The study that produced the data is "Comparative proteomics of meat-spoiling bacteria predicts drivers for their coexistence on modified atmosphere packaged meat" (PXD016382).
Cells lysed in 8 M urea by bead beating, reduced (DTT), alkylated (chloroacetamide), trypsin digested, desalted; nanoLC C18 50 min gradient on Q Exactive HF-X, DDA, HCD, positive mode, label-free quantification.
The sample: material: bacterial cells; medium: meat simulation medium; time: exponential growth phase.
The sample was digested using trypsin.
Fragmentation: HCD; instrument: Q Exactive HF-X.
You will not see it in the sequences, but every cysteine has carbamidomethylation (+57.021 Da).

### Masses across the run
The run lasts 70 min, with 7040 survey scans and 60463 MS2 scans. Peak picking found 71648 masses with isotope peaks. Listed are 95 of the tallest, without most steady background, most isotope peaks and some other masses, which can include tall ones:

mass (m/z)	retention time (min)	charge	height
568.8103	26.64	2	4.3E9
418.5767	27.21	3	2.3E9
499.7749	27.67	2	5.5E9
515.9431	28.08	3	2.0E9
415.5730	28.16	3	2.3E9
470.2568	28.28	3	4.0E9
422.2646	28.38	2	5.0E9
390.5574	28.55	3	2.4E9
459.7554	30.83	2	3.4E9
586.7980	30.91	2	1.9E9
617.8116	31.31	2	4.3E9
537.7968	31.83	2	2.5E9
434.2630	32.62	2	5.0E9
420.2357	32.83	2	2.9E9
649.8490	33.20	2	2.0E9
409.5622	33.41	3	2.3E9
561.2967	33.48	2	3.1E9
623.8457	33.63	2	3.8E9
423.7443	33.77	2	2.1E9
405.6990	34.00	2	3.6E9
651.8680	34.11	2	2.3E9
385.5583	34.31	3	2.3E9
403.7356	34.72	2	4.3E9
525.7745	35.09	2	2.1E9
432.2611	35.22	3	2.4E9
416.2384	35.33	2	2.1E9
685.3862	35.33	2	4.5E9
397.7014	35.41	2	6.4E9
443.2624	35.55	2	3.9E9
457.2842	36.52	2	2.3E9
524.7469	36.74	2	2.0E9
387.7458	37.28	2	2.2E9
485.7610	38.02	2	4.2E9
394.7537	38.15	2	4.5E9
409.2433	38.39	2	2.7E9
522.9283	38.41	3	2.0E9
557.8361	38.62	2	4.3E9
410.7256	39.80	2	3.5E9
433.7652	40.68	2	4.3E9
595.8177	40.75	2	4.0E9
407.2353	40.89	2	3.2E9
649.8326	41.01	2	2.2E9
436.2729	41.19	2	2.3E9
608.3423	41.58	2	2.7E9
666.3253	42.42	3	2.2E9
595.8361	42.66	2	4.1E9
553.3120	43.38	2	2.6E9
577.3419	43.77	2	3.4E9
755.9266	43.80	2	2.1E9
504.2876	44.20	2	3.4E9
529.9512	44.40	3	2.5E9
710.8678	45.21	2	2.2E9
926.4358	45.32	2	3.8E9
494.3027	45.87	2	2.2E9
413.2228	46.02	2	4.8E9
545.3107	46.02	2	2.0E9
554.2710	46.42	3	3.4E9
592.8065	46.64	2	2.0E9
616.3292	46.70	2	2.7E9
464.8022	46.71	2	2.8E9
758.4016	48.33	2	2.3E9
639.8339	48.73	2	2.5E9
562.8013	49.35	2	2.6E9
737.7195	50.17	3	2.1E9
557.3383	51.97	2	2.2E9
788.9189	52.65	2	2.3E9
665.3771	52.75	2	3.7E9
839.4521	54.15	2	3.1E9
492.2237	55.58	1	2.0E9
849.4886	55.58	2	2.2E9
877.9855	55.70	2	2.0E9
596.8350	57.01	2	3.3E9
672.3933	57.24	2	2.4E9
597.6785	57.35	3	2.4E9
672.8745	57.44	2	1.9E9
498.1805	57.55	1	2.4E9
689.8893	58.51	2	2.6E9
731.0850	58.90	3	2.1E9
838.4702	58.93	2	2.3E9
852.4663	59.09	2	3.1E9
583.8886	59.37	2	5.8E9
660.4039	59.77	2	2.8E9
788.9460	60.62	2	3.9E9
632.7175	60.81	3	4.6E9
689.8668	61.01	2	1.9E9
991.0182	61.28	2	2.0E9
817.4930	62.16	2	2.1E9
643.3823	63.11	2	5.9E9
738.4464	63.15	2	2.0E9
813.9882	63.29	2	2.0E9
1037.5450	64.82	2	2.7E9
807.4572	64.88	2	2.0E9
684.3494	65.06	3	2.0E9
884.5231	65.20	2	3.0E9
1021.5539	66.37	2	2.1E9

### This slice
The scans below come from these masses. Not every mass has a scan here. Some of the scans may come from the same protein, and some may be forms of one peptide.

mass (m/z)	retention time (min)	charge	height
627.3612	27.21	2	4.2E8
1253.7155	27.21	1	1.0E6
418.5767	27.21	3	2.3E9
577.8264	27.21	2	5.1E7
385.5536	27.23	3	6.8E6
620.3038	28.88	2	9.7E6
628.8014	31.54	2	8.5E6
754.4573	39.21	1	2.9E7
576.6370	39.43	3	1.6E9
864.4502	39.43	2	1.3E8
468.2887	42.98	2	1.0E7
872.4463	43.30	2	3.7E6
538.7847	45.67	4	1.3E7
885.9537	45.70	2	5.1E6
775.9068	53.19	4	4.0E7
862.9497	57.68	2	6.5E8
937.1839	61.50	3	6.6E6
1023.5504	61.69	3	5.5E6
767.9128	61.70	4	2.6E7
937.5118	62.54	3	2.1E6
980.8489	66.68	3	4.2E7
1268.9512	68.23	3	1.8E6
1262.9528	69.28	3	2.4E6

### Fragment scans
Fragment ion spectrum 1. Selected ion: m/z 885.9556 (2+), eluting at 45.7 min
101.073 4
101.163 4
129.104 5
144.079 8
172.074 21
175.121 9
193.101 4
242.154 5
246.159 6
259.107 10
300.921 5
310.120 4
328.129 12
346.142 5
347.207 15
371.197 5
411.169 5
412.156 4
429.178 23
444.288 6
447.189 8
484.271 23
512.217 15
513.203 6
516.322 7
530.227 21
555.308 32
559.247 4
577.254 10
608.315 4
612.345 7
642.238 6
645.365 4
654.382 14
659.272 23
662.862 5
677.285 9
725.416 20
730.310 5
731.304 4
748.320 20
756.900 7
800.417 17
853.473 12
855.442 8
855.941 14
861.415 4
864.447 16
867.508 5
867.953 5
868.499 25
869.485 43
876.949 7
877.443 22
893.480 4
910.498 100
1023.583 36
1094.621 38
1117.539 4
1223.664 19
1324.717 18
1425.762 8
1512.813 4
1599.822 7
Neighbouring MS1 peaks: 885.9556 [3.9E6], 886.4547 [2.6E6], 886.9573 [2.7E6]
Candidate sequences:
- [Carbamyl]-QSSTTEAIGQAVAHTAR [0.90]
Matched peaks: 101.073 = Q immonium, 144.079 = a1+, 172.074 = b1+, 175.121 = y1+, 242.154 = int AIG, 246.159 = y2+, 259.107 = b2+, 328.129 = b3-H2O+, 346.142 = b3+, 347.207 = y3+, 371.197 = int EAIG, 429.178 = b4-H2O+, 447.189 = b4+, 484.271 = y4+, 530.227 = b5-H2O+, 555.308 = y5+, 654.382 = y6+, 659.272 = b6-H2O+, 662.862 = y13++, 677.285 = b6+, 725.416 = y7+, 730.310 = b7-H2O+, 748.320 = b7+, 756.900 = y15++, 800.417 = y16++, 853.473 = y8+, 861.415 = b8+, 876.949 = precursor-H2O++, 877.443 = precursor-NH3++, 910.498 = y9+, 1023.583 = y10+, 1094.621 = y11+, 1223.664 = y12+, 1324.717 = y13+, 1425.762 = y14+, 1599.822 = y16+

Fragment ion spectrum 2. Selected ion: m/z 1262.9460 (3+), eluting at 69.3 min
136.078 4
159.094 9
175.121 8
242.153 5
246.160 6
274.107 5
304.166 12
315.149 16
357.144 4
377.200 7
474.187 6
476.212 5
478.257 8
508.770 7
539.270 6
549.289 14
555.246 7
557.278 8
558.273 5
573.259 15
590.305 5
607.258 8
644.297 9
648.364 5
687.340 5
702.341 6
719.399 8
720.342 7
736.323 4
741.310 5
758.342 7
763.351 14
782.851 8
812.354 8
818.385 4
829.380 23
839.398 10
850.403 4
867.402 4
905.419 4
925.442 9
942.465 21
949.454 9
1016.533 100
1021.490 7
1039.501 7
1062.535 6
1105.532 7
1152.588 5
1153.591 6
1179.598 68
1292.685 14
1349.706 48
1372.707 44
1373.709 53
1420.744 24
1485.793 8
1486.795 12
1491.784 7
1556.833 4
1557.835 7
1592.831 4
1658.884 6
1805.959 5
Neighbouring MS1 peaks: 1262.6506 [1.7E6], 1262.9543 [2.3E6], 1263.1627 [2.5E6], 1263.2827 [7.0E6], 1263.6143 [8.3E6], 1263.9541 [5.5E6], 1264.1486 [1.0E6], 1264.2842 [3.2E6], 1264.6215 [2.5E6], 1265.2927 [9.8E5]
Candidate sequences:
- AEASDVANAIYDGTDAIMLSGETAAGLYPAEAVATMAR [0.99]
Matched peaks: 136.078 = Y immonium, 175.121 = y1+, 242.153 = int AGL, 246.160 = y2+, 274.107 = int ASD, 377.200 = y3+, 474.187 = b5+, 508.770 = y10++, 549.289 = y5+, 555.246 = b6-H2O+, 573.259 = b6+, 590.305 = y11++, 644.297 = b7+, 648.364 = y6+, 719.399 = y7+, 741.310 = b8-NH3+, 758.342 = b8+, 812.354 = b9-NH3+, 829.380 = b9+, 925.442 = b10-NH3+, 942.465 = b10+, 1016.533 = y10+, 1105.532 = b11+, 1179.598 = y11+, 1292.685 = y12+, 1349.706 = y13+, 1420.744 = y14+, 1491.784 = y15+, 1592.831 = y16+

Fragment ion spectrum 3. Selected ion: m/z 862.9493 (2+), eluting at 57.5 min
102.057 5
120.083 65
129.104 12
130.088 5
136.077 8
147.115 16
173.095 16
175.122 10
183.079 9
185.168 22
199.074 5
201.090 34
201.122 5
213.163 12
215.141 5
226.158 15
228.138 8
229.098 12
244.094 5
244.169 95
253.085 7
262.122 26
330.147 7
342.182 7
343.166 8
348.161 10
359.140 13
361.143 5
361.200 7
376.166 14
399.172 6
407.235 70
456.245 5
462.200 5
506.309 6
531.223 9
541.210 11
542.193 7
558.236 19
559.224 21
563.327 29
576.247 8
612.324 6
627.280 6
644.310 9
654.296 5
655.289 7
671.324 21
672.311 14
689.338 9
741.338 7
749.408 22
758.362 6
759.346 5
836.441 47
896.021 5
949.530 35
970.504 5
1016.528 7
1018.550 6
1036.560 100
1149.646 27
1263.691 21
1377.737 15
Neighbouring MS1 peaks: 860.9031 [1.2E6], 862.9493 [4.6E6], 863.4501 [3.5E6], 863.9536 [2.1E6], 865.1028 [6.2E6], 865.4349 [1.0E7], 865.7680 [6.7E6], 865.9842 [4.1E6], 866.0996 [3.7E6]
Candidate sequences:
- EAFNNLSLSWGVYPK [0.99]
Matched peaks: 102.057 = a1+, 120.083 = F immonium, 129.104 = y1-H2O+, 130.088 = y1-NH3+, 136.077 = Y immonium, 147.115 = y1+, 173.095 = a2+, 183.079 = b2-H2O+, 201.090 = b2+, 226.158 = y2-H2O+, 228.138 = int NL, 229.098 = int NN, 244.169 = y2+, 262.122 = int FN, 330.147 = b3-H2O+, 342.182 = int NNL, 348.161 = b3+, 376.166 = int FNN, 407.235 = y3+, 462.200 = b4+, 506.309 = y4+, 558.236 = b5-H2O+, 559.224 = b5-NH3+, 563.327 = y5+, 576.247 = b5+, 671.324 = b6-H2O+, 672.311 = b6-NH3+, 689.338 = b6+, 749.408 = y6+, 758.362 = b7-H2O+, 759.346 = b7-NH3+, 836.441 = y7+, 949.530 = y8+, 1018.550 = y9-H2O+, 1036.560 = y9+, 1149.646 = y10+, 1263.691 = y11+, 1377.737 = y12+

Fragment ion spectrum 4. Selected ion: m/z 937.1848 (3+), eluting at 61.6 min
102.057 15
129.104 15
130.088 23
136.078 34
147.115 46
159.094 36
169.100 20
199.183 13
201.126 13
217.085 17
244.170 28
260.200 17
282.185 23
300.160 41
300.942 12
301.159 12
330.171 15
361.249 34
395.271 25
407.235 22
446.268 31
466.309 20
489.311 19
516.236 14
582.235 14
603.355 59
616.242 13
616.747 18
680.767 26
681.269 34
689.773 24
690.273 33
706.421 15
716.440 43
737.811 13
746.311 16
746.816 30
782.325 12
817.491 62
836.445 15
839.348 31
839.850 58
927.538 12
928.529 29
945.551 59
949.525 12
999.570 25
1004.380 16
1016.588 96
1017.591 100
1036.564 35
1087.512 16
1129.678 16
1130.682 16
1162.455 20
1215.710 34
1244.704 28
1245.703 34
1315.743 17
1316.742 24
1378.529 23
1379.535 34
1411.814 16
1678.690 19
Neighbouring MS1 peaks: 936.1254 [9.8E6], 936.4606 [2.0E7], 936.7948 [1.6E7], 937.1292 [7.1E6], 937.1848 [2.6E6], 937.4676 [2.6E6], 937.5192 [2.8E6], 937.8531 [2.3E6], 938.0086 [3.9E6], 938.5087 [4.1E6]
Compared with scan 3, the neutral mass is about 1084.65 Da heavier. The peaks in common include scan 3's y1+, y2+, y3+, y7+, y8+ and y9+.
Candidate sequences:
- APILALTYNKEAFNNLSLSWGVYPK [0.90]
Matched peaks: 102.057 = E immonium, 129.104 = y1-H2O+, 130.088 = y1-NH3+, 136.078 = Y immonium, 147.115 = y1+, 159.094 = W immonium, 169.100 = b2+, 244.170 = y2+, 282.185 = b3+, 395.271 = b4+, 407.235 = y3+, 466.309 = b5+, 836.445 = y7+, 949.525 = y8+, 1036.564 = y9+

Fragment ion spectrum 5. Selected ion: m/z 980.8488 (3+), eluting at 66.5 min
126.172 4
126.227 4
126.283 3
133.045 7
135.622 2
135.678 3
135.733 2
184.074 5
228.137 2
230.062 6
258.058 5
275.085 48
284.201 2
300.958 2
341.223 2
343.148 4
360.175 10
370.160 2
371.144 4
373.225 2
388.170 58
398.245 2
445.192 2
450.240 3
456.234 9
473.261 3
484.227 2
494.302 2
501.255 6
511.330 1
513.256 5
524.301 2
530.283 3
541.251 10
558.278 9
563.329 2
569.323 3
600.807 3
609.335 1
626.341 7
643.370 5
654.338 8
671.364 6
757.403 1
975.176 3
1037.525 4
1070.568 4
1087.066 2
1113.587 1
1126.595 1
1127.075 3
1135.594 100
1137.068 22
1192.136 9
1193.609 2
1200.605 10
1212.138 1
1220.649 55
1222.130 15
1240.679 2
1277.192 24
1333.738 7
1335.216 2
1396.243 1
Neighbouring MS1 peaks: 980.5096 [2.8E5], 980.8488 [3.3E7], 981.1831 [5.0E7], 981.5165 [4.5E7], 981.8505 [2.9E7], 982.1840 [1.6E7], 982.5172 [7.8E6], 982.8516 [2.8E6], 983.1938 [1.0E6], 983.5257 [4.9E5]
Candidate sequences:
- CNLLGLPVITATQMLDSMQNNPRPTR [0.90]
Matched peaks: 133.045 = a1+, 228.137 = int NL, 258.058 = b2-NH3+, 275.085 = b2+, 284.201 = int LLG, 341.223 = int NLL, 360.175 = a3+, 370.160 = b3-H2O+, 371.144 = b3-NH3+, 373.225 = y3+, 388.170 = b3+, 398.245 = int NLLG, 473.261 = a4+, 484.227 = b4-NH3+, 501.255 = b4+, 530.283 = a5+, 541.251 = b5-NH3+, 558.278 = b5+, 600.807 = y10++, 643.370 = a6+, 654.338 = b6-NH3+, 671.364 = b6+, 975.176 = precursor-NH3+++, 1037.525 = y18++, 1087.066 = y19++, 1113.587 = y9+, 1126.595 = y20-H2O++, 1127.075 = y20-NH3++, 1135.594 = y20++, 1192.136 = y21++, 1200.605 = y10+, 1212.138 = y22-NH3++, 1220.649 = y22++, 1277.192 = y23++, 1333.738 = y24++

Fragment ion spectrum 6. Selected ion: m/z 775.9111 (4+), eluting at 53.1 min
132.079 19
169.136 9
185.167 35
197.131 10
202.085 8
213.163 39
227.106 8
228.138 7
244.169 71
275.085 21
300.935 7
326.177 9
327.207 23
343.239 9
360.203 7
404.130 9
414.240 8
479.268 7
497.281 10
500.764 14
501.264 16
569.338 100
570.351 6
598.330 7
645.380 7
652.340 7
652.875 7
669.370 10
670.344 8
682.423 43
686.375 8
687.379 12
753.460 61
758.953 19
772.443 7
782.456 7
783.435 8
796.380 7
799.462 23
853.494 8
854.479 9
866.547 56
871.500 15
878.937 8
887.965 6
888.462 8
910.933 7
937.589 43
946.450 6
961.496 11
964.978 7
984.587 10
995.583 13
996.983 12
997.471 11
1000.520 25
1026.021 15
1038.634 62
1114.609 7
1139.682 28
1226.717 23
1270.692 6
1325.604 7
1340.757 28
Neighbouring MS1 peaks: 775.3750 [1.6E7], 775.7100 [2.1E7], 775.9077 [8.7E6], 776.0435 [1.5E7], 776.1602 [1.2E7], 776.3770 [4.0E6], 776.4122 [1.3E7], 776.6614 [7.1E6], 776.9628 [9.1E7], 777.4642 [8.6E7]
Candidate sequences:
- KCNLLGLPVITATQM[Oxidation]LDSM[Oxidation]QNNPRPTR [0.90]
Matched peaks: 686.375 = b6+, 796.380 = y13++, 799.462 = b7+, 854.479 = y7+, 878.937 = y15-CH4SO++, 910.933 = y15++, 946.450 = y16++, 964.978 = y17-CH4SO++, 995.583 = b9+, 996.983 = y17++

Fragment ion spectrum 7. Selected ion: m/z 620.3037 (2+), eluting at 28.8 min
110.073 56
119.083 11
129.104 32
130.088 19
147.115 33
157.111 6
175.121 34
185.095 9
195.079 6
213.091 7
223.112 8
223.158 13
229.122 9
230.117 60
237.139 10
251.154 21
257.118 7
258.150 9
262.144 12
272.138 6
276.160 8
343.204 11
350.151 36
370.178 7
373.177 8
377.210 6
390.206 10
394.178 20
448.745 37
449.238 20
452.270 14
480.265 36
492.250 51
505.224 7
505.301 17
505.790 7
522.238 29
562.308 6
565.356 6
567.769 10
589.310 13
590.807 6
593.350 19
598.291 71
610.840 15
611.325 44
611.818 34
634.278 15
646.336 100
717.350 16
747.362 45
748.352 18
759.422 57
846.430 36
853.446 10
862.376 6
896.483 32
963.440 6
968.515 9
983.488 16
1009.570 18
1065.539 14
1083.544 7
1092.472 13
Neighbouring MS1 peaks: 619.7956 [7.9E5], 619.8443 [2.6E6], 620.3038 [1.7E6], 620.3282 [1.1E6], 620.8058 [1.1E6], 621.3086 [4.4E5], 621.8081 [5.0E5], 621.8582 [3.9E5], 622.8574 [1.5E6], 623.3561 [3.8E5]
Candidate sequences:
- [Delta:H(2)C(2)]-TEHVIEDQDK [0.85]
Matched peaks: 110.073 = H immonium, 129.104 = y1-H2O+, 130.088 = y1-NH3+, 147.115 = y1+, 229.122 = a2+, 257.118 = b2+, 262.144 = y2+, 373.177 = y3-NH3+, 390.206 = y3+, 394.178 = b3+, 492.250 = y8++, 634.278 = y5+, 747.362 = y6+, 846.430 = y7+, 983.488 = y8+

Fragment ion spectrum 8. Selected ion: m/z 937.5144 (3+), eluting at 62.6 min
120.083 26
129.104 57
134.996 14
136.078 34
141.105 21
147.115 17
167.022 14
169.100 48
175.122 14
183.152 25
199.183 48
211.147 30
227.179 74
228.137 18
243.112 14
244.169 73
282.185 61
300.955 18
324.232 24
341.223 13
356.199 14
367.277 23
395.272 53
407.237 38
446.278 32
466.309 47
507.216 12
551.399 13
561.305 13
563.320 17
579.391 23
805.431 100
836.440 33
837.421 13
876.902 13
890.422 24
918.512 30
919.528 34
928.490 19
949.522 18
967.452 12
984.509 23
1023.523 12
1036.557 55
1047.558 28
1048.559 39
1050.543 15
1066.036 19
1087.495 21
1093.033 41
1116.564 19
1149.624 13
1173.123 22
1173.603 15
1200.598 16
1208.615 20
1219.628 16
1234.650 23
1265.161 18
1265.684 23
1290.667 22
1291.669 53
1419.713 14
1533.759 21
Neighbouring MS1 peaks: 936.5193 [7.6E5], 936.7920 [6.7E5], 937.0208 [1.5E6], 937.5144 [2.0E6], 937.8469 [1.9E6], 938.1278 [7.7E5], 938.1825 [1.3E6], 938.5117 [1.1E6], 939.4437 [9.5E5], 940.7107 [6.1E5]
Candidate sequences:
- APILALTYNKEAFN[Deamidated]NLSLSWGVYPK [0.40]
- APILALTYN[Deamidated]KEAFNNLSLSWGVYPK [0.30]
- APILALTYNKEAFNN[Deamidated]LSLSWGVYPK [0.25]
The peaks do not settle the modification site.
Matched peaks (first sequence): 120.083 = F immonium, 129.104 = y1-H2O+, 136.078 = Y immonium, 141.105 = a2+, 147.115 = y1+, 169.100 = b2+, 244.169 = y2+, 282.185 = b3+, 324.232 = int PIL, 367.277 = a4+, 395.272 = b4+, 407.237 = y3+, 466.309 = b5+, 551.399 = a6+, 563.320 = y5+, 579.391 = b6+, 836.440 = y7+, 949.522 = y8+, 984.509 = y17++, 1036.557 = y9+, 1066.036 = y18++, 1116.564 = y19++, 1149.624 = y10+, 1173.123 = y20++, 1208.615 = y21++, 1265.161 = y22++

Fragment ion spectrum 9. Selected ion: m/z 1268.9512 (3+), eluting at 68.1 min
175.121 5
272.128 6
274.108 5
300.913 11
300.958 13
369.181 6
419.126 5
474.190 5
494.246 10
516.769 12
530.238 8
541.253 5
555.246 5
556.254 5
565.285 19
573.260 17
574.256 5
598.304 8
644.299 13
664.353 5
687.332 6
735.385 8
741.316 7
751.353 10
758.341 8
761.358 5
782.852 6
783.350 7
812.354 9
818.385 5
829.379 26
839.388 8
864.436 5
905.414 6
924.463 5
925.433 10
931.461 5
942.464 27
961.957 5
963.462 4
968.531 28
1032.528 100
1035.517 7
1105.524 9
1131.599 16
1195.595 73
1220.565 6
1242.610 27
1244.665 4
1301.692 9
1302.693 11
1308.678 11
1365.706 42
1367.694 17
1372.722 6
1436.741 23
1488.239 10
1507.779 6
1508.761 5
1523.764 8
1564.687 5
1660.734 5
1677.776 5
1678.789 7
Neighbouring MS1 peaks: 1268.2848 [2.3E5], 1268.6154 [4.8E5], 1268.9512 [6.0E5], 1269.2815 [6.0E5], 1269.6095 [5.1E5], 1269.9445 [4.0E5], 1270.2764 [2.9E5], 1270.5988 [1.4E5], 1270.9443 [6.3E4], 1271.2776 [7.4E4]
Candidate sequences:
- AEASDVANAIYDGTDAIMLSGETAAGLYPAEAVATM[Oxidation]AR as its M+2 isotope [0.99]
Matched peaks: 175.121 = y1+, 272.128 = b3+, 274.108 = int ASD, 369.181 = int PAEA, 474.190 = b5+, 494.246 = y4+, 516.769 = y10++, 555.246 = b6-H2O+, 556.254 = b6-H2O+ M+1, 565.285 = y5+, 573.260 = b6+, 598.304 = y11++, 644.299 = b7+, 664.353 = y6+, 735.385 = y7+, 741.316 = b8-NH3+, 758.341 = b8+, 812.354 = b9-NH3+, 829.379 = b9+, 864.436 = y8+, 924.463 = b10-H2O+, 925.433 = b10-NH3+, 942.464 = b10+, 968.531 = y10-CH4SO+, 1032.528 = y10+, 1105.524 = b11+, 1131.599 = y11-CH4SO+, 1195.595 = y11+, 1220.565 = b12+, 1308.678 = y12+, 1365.706 = y13+, 1436.741 = y14+, 1507.779 = y15+, 1564.687 = b16+, 1677.776 = b17+, 1678.789 = b17+ M+1

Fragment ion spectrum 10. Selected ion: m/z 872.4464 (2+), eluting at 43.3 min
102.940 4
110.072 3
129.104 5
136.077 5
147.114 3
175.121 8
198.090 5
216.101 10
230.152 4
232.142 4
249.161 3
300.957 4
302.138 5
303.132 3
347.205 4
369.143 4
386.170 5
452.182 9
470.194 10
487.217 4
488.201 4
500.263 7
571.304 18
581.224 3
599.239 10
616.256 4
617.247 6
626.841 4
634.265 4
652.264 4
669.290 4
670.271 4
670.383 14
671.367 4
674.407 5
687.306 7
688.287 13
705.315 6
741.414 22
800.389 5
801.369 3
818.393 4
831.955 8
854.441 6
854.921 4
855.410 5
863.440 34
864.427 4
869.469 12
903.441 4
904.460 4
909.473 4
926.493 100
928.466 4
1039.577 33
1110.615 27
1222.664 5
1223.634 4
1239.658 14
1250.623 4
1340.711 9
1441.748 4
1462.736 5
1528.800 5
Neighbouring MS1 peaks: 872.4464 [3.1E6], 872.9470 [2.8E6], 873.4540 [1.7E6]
Candidate sequences:
- QSSTTEAIGQAVAH[Oxidation]TAR [0.90]
Matched peaks: 110.072 = H immonium, 175.121 = y1+, 198.090 = b2-H2O+, 216.101 = b2+, 302.138 = int TEA, 303.132 = b3+, 347.205 = y3+, 386.170 = b4-H2O+, 487.217 = b5-H2O+, 488.201 = b5-NH3+, 500.263 = y4+, 571.304 = y5+, 616.256 = b6-H2O+, 617.247 = b6-NH3+, 687.306 = b7-H2O+, 688.287 = b7-NH3+, 705.315 = b7+, 741.414 = y7+, 800.389 = b8-H2O+, 801.369 = b8-NH3+, 818.393 = b8+, 863.440 = precursor-H2O++, 869.469 = y8+, 909.473 = y9-NH3+, 926.493 = y9+, 1039.577 = y10+, 1110.615 = y11+, 1239.658 = y12+, 1340.711 = y13+, 1441.748 = y14+, 1528.800 = y15+

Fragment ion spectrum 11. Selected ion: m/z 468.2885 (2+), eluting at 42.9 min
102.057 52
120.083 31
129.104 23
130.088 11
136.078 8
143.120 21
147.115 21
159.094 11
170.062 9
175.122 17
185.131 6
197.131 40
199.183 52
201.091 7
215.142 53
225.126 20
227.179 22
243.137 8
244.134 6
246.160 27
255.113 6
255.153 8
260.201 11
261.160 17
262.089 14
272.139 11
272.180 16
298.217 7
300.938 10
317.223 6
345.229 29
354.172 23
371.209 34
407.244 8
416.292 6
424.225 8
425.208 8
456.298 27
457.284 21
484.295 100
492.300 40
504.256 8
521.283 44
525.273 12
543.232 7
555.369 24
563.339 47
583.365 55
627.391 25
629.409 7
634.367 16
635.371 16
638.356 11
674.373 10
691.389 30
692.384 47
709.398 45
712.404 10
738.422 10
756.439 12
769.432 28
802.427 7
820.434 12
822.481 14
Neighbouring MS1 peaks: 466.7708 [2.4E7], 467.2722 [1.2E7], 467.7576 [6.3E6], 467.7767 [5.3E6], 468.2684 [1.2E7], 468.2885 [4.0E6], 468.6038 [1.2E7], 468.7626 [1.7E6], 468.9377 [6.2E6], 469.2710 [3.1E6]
Candidate sequences:
- ILALTYNK [0.99]
Matched peaks: 129.104 = y1-H2O+, 130.088 = y1-NH3+, 136.078 = Y immonium, 147.115 = y1+, 199.183 = a2+, 227.179 = b2+, 244.134 = y2-NH3+, 261.160 = y2+, 298.217 = b3+, 424.225 = y3+, 525.273 = y4+, 638.356 = y5+, 691.389 = y6-H2O+, 709.398 = y6+, 822.481 = y7+

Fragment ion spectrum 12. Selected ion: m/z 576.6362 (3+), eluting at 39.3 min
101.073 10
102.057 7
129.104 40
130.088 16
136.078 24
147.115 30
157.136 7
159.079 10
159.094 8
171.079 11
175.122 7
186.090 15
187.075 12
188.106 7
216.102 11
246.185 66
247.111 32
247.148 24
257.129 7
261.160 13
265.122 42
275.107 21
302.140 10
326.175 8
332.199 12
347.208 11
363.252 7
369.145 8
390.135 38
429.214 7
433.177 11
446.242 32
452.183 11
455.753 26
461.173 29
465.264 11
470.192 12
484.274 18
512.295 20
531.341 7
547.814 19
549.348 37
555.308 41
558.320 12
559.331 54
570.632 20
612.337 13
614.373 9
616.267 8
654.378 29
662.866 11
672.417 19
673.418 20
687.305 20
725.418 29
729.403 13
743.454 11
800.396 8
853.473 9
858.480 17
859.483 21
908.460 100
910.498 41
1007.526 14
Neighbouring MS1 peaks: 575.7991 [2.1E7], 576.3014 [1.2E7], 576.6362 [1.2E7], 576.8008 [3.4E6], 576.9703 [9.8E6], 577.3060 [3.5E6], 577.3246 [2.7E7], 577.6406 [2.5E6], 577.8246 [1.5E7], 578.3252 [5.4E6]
Relative to scan 10, the neutral mass is about 15.99 Da lighter. Shared peaks include that scan's b2+, y1+ and y3+. Shifted by that mass: that scan's y4+ to 484.274, y5+ to 555.308, y7+ to 725.418, y8+ to 853.473, y9+ to 910.498.
Candidate sequences:
- QSSTTEAIGQAVAHTAR [0.99]
Matched peaks: 101.073 = a1+, 102.057 = E immonium, 175.122 = y1+, 188.106 = a2+, 216.102 = b2+, 257.129 = int GQA, 302.140 = int TEA, 347.208 = y3+, 455.753 = y9++, 484.274 = y4+, 512.295 = y10++, 547.814 = y11++, 555.308 = y5+, 570.632 = precursor-H2O+++, 612.337 = y12++, 616.267 = b6-H2O+, 654.378 = y6+, 662.866 = y13++, 687.305 = b7-H2O+, 725.418 = y7+, 800.396 = b8-H2O+, 853.473 = y8+, 910.498 = y9+
Looks chimeric with: EYDALINANK (2+, m/z 575.80): 147.115 = y1+, 261.160 = y2+, 332.199 = y3+, 446.242 = y4+, 559.331 = y5+, 672.417 = y6+, 743.454 = y7+, 858.480 = y8+

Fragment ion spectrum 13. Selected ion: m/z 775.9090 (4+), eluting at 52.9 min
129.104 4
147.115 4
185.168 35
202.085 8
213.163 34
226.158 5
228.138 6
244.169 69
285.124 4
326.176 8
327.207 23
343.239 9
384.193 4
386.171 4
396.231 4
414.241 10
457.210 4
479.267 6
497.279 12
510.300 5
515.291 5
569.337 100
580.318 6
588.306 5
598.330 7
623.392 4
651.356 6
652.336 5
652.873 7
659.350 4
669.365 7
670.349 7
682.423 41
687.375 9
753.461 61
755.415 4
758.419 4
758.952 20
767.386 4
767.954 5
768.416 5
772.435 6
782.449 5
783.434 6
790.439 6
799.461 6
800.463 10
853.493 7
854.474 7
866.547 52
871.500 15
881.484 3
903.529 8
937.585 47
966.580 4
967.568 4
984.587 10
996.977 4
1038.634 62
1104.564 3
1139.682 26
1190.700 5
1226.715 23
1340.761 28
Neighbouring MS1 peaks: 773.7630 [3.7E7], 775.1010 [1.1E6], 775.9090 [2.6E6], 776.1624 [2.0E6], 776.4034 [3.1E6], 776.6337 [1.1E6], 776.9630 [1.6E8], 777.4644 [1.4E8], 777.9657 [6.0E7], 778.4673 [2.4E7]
The same precursor as scan 6 and at about the same time. The peaks in common include scan 6's b7+, y7+ and y17++.
Candidate sequences:
- KCNLLGLPVITATQM[Oxidation]LDSM[Oxidation]QNNPRPTR [0.60]
Matched peaks: 755.415 = b14++, 799.461 = b7+, 854.474 = y7+, 996.977 = y17++

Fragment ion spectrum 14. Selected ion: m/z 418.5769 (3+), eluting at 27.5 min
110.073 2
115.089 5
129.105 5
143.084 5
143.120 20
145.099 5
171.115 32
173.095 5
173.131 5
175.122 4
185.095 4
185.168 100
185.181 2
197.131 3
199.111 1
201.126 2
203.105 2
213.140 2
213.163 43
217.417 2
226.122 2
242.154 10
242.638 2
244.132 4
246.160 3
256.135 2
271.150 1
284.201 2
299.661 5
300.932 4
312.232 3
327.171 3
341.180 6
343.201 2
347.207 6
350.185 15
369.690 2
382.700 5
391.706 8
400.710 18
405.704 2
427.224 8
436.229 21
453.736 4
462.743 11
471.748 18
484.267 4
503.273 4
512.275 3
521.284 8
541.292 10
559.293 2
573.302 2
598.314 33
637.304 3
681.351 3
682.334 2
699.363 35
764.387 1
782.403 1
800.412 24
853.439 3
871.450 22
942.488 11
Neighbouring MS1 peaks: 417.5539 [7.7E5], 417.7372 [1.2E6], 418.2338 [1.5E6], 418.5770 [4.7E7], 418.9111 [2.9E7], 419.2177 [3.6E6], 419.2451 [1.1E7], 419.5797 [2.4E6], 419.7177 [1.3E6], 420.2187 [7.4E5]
Candidate sequences:
- VIVAATTGGHTAR [0.99]
Matched peaks: 110.073 = H immonium, 115.089 = int AA-CO, 143.084 = int AA, 143.120 = int VA-CO, 145.099 = int AT-CO, 171.115 = int VA, 173.095 = int AT, 175.122 = y1+, 185.095 = int TT-H2O, 185.168 = a2+, 203.105 = int TT, 213.163 = b2+, 226.122 = int AAT-H2O, 242.154 = int VAA, 242.638 = y4++, 244.132 = int AAT, 246.160 = y2+, 271.150 = y5++, 284.201 = int IVA, 299.661 = y6++, 312.232 = b3+, 341.180 = y7-H2O++, 343.201 = int VAAT, 347.207 = y3+, 350.185 = y7++, 391.706 = y8-H2O++, 400.710 = y8++, 427.224 = y9-H2O++, 436.229 = y9++, 462.743 = y10-H2O++, 471.748 = y10++, 484.267 = y4+, 512.275 = y11-H2O++, 521.284 = y11++, 541.292 = y5+, 598.314 = y6+, 681.351 = y7-H2O+, 682.334 = y7-NH3+, 699.363 = y7+, 782.403 = y8-H2O+, 800.412 = y8+, 853.439 = y9-H2O+, 871.450 = y9+, 942.488 = y10+

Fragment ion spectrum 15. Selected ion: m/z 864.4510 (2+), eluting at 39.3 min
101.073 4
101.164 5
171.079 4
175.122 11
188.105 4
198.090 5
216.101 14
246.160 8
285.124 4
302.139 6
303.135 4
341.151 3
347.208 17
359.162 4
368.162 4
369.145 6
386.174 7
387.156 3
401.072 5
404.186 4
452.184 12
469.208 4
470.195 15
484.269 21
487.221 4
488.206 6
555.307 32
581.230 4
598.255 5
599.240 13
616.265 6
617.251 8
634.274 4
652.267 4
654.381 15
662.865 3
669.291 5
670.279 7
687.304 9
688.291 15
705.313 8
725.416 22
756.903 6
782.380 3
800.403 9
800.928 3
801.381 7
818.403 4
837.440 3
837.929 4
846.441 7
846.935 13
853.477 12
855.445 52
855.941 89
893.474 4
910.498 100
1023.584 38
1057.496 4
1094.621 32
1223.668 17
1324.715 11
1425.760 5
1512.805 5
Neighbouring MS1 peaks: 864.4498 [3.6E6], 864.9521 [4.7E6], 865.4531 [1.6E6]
Same neutral mass as scan 12, at another charge and at about the same time. Recurring here: that scan's y3+, y4+, y5+, y6+, y7+, y8+, y9+ and y13++.
Candidate sequences:
- QSSTTEAIGQAVAHTAR [0.99]
Matched peaks: 101.073 = a1+, 175.122 = y1+, 188.105 = a2+, 198.090 = b2-H2O+, 216.101 = b2+, 246.160 = y2+, 285.124 = b3-H2O+, 302.139 = int TEA, 303.135 = b3+, 347.208 = y3+, 386.174 = b4-H2O+, 387.156 = b4-NH3+, 404.186 = b4+, 484.269 = y4+, 487.221 = b5-H2O+, 488.206 = b5-NH3+, 555.307 = y5+, 616.265 = b6-H2O+, 617.251 = b6-NH3+, 634.274 = b6+, 654.381 = y6+, 662.865 = y13++, 687.304 = b7-H2O+, 688.291 = b7-NH3+, 705.313 = b7+, 725.416 = y7+, 756.903 = y15++, 801.381 = b8-NH3+, 818.403 = b8+, 853.477 = y8+, 855.445 = precursor-H2O++, 855.941 = precursor-NH3++, 893.474 = y9-NH3+, 910.498 = y9+, 1023.584 = y10+, 1057.496 = b11-NH3+, 1094.621 = y11+, 1223.668 = y12+, 1324.715 = y13+, 1425.760 = y14+, 1512.805 = y15+

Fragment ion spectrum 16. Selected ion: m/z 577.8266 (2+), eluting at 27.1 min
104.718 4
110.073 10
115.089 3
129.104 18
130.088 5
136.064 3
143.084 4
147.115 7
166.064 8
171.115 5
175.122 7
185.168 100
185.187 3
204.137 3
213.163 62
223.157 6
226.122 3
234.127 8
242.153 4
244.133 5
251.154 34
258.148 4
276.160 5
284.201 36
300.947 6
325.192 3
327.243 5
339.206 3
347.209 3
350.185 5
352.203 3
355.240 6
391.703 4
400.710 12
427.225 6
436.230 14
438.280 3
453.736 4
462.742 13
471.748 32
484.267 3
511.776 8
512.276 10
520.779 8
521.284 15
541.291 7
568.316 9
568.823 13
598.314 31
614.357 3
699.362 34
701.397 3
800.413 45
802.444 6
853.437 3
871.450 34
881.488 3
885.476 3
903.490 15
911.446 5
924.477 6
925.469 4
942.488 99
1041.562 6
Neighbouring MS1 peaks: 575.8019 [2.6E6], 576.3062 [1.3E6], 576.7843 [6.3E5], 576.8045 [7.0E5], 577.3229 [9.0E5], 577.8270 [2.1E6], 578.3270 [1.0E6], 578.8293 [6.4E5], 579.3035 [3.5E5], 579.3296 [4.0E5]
Relative to scan 14, this peptide measures about 99.07 Da lighter. The two peak together, so the shorter may have broken off the longer in the ion source. Recurring here: that scan's y7++, y8+, y8++, y9+, y9++, y10+, y10++ and y11++. Moved by the same mass: scan 14's b3+ to 213.163 (b2+ here).
Candidate sequences:
- IVAATTGGHTAR [0.99]
Matched peaks: 110.073 = H immonium, 115.089 = int AA-CO, 143.084 = int AA, 171.115 = int VA, 175.122 = y1+, 185.168 = a2+, 213.163 = b2+, 226.122 = int AAT-H2O, 242.153 = int VAA, 244.133 = int AAT, 284.201 = b3+, 327.243 = a4+, 347.209 = y3+, 350.185 = y7++, 355.240 = b4+, 391.703 = y8-H2O++, 400.710 = y8++, 427.225 = y9-H2O++, 436.230 = y9++, 438.280 = b5-H2O+, 462.742 = y10-H2O++, 471.748 = y10++, 484.267 = y4+, 512.276 = y11-H2O++, 521.284 = y11++, 541.291 = y5+, 568.823 = precursor-H2O++, 598.314 = y6+, 614.357 = b7+, 699.362 = y7+, 800.413 = y8+, 853.437 = y9-H2O+, 871.450 = y9+, 924.477 = y10-H2O+, 925.469 = y10-NH3+, 942.488 = y10+, 1041.562 = y11+

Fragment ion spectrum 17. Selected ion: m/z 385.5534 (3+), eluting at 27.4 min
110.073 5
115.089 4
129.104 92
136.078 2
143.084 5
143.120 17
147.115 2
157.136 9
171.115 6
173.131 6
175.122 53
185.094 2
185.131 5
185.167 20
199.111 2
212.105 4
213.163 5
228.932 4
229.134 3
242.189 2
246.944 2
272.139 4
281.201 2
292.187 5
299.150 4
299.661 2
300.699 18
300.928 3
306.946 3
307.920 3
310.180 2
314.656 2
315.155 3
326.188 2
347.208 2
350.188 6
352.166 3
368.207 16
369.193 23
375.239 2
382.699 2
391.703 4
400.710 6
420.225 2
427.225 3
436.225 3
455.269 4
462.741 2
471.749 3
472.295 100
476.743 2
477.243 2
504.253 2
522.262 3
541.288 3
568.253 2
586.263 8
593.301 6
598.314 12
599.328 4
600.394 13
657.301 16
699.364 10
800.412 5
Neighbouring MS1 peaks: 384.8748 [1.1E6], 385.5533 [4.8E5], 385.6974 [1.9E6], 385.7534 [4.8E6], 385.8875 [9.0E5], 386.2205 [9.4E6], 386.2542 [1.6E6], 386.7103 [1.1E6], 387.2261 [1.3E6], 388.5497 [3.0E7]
Same neutral mass as scan 16, at another charge and at about the same time. The peaks in common include that scan's y5+, y6+, y7+, y7++, y8+, y8++, y9++ and y10++.
Candidate sequences:
- IVAATTGGHTAR [0.99]
Matched peaks: 110.073 = H immonium, 175.122 = y1+, 185.167 = a2+, 213.163 = b2+, 229.134 = y2-NH3+, 299.661 = y6++, 347.208 = y3+, 350.188 = y7++, 391.703 = y8-H2O++, 400.710 = y8++, 427.225 = y9-H2O++, 436.225 = y9++, 462.741 = y10-H2O++, 471.749 = y10++, 541.288 = y5+, 598.314 = y6+, 699.364 = y7+, 800.412 = y8+

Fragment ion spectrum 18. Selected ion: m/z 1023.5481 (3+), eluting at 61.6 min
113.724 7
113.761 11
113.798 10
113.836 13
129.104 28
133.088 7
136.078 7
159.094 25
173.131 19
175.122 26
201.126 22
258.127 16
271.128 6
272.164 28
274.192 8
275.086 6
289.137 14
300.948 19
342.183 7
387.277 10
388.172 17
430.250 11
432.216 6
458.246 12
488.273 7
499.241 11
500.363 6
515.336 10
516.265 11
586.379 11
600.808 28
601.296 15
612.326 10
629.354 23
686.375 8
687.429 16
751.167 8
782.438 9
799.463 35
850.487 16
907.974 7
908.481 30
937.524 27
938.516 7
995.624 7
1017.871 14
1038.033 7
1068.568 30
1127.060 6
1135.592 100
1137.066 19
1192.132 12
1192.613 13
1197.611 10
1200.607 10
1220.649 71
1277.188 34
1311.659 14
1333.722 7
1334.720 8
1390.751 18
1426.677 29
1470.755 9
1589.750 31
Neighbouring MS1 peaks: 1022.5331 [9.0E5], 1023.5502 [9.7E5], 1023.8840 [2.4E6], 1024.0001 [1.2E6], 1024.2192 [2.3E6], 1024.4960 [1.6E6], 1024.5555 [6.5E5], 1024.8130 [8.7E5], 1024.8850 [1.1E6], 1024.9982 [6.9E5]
Compared with scan 5, this peptide measures about 128.10 Da heavier. The peaks in common include that scan's y10+, y10++, y20++, y21++, y22++, y23++ and y24++. Shifted by that mass: scan 5's b3+ to 516.265 (b4+ here), b4+ to 629.354 (b5+ here), b5+ to 686.375 (b6+ here), b6+ to 799.463 (b7+ here).
Candidate sequences:
- KCNLLGLPVITATQMLDSMQNNPRPTR [0.90]
Matched peaks: 175.122 = y1+, 271.128 = b2-H2O+, 275.086 = int CN, 289.137 = b2+, 388.172 = int CNL, 488.273 = a4+, 499.241 = b4-NH3+, 516.265 = b4+, 600.808 = y10++, 612.326 = b5-NH3+, 629.354 = b5+, 686.375 = b6+, 782.438 = b7-NH3+, 799.463 = b7+, 1017.871 = precursor-NH3+++, 1135.592 = y20++, 1192.132 = y21++, 1200.607 = y10+, 1220.649 = y22++, 1277.188 = y23++, 1333.722 = y24++, 1390.751 = y25++, 1470.755 = y26++
Looks chimeric with: TVAWYDNEMSYTAQLVR (2+, m/z 1023.99): 201.126 = b2+, 272.164 = b3+, 274.192 = y2+, 387.277 = y3+, 458.246 = b4+, 515.336 = y4+, 586.379 = y5+, 687.429 = y6+, 850.487 = y7+, 937.524 = y8+, 1068.568 = y9+, 1197.611 = y10+, 1311.659 = y11+, 1426.677 = y12+, 1589.750 = y13+

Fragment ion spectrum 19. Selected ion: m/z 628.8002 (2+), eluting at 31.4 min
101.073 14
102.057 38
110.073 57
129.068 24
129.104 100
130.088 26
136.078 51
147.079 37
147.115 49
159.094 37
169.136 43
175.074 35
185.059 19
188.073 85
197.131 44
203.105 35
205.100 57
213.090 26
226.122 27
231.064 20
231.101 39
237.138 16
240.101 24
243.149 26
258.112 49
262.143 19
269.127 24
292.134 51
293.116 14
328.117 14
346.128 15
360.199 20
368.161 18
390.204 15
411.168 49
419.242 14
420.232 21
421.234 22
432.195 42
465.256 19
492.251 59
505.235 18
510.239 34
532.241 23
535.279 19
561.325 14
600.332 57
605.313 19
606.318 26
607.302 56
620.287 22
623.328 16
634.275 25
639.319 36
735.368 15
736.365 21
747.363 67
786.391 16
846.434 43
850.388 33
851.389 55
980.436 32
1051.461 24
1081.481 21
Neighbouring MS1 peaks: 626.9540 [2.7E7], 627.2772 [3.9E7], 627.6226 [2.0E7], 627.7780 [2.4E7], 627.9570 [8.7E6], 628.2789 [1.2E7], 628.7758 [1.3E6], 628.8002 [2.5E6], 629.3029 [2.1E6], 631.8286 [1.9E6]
Relative to scan 7, this peptide measures about 16.99 Da heavier. The peaks in common include scan 7's y1+, y2+, y3+, y5+, y6+, y7+ and y8++. Moved by the same mass: scan 7's b3+ to 411.168.
Candidate sequences:
- [Carbamyl]-TEHVIEDQDK [0.85]
Matched peaks: 101.073 = Q immonium, 102.057 = E immonium, 110.073 = H immonium, 129.104 = y1-H2O+, 130.088 = y1-NH3+, 147.115 = y1+, 262.143 = y2+, 390.204 = y3+, 411.168 = b3+, 492.251 = y8++, 505.235 = y4+, 510.239 = b4+, 605.313 = b5-H2O+, 620.287 = precursor-NH3++, 623.328 = b5+, 634.275 = y5+, 747.363 = y6+, 846.434 = y7+

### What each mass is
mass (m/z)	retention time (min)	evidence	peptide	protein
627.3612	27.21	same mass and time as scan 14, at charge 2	VIVAATTGGHTAR	pyk
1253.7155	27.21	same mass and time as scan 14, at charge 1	VIVAATTGGHTAR	pyk
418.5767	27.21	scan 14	VIVAATTGGHTAR	pyk
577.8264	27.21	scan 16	IVAATTGGHTAR	pyk
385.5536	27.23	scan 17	IVAATTGGHTAR	pyk
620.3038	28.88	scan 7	[Delta:H(2)C(2)]-TEHVIEDQDK	pyk
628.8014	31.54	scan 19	[Carbamyl]-TEHVIEDQDK	pyk
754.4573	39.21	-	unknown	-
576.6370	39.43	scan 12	QSSTTEAIGQAVAHTAR	pyk
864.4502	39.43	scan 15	QSSTTEAIGQAVAHTAR	pyk
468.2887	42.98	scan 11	ILALTYNK	pyk
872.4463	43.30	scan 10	QSSTTEAIGQAVAH[Oxidation]TAR	pyk
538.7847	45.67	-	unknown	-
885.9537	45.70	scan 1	[Carbamyl]-QSSTTEAIGQAVAHTAR	pyk
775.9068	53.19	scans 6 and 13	KCNLLGLPVITATQM[Oxidation]LDSM[Oxidation]QNNPRPTR	pyk
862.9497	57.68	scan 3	EAFNNLSLSWGVYPK	pyk
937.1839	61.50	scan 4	APILALTYNKEAFNNLSLSWGVYPK	pyk
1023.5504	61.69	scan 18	KCNLLGLPVITATQMLDSMQNNPRPTR	pyk
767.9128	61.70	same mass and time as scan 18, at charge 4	KCNLLGLPVITATQMLDSMQNNPRPTR	pyk
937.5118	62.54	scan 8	APILALTYNKEAFN[Deamidated]NLSLSWGVYPK (site uncertain)	pyk
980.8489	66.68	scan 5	CNLLGLPVITATQMLDSMQNNPRPTR	pyk
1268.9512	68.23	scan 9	AEASDVANAIYDGTDAIMLSGETAAGLYPAEAVATM[Oxidation]AR as its M+2 isotope	pyk
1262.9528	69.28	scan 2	AEASDVANAIYDGTDAIMLSGETAAGLYPAEAVATMAR	pyk

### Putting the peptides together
- Scans 1, 2, 3, 4, 5, 6, 7, 8, 9, 10, 11, 12, 14, 15, 16, 17, 18 and 19: 10 peptides of Pyruvate kinase (pyk, A0A1D2LXA8). These scans cover residues 267-331, 336-345, 353-369, 375-387 and 396-420 of its 474 residues. Scan 13 may belong here too.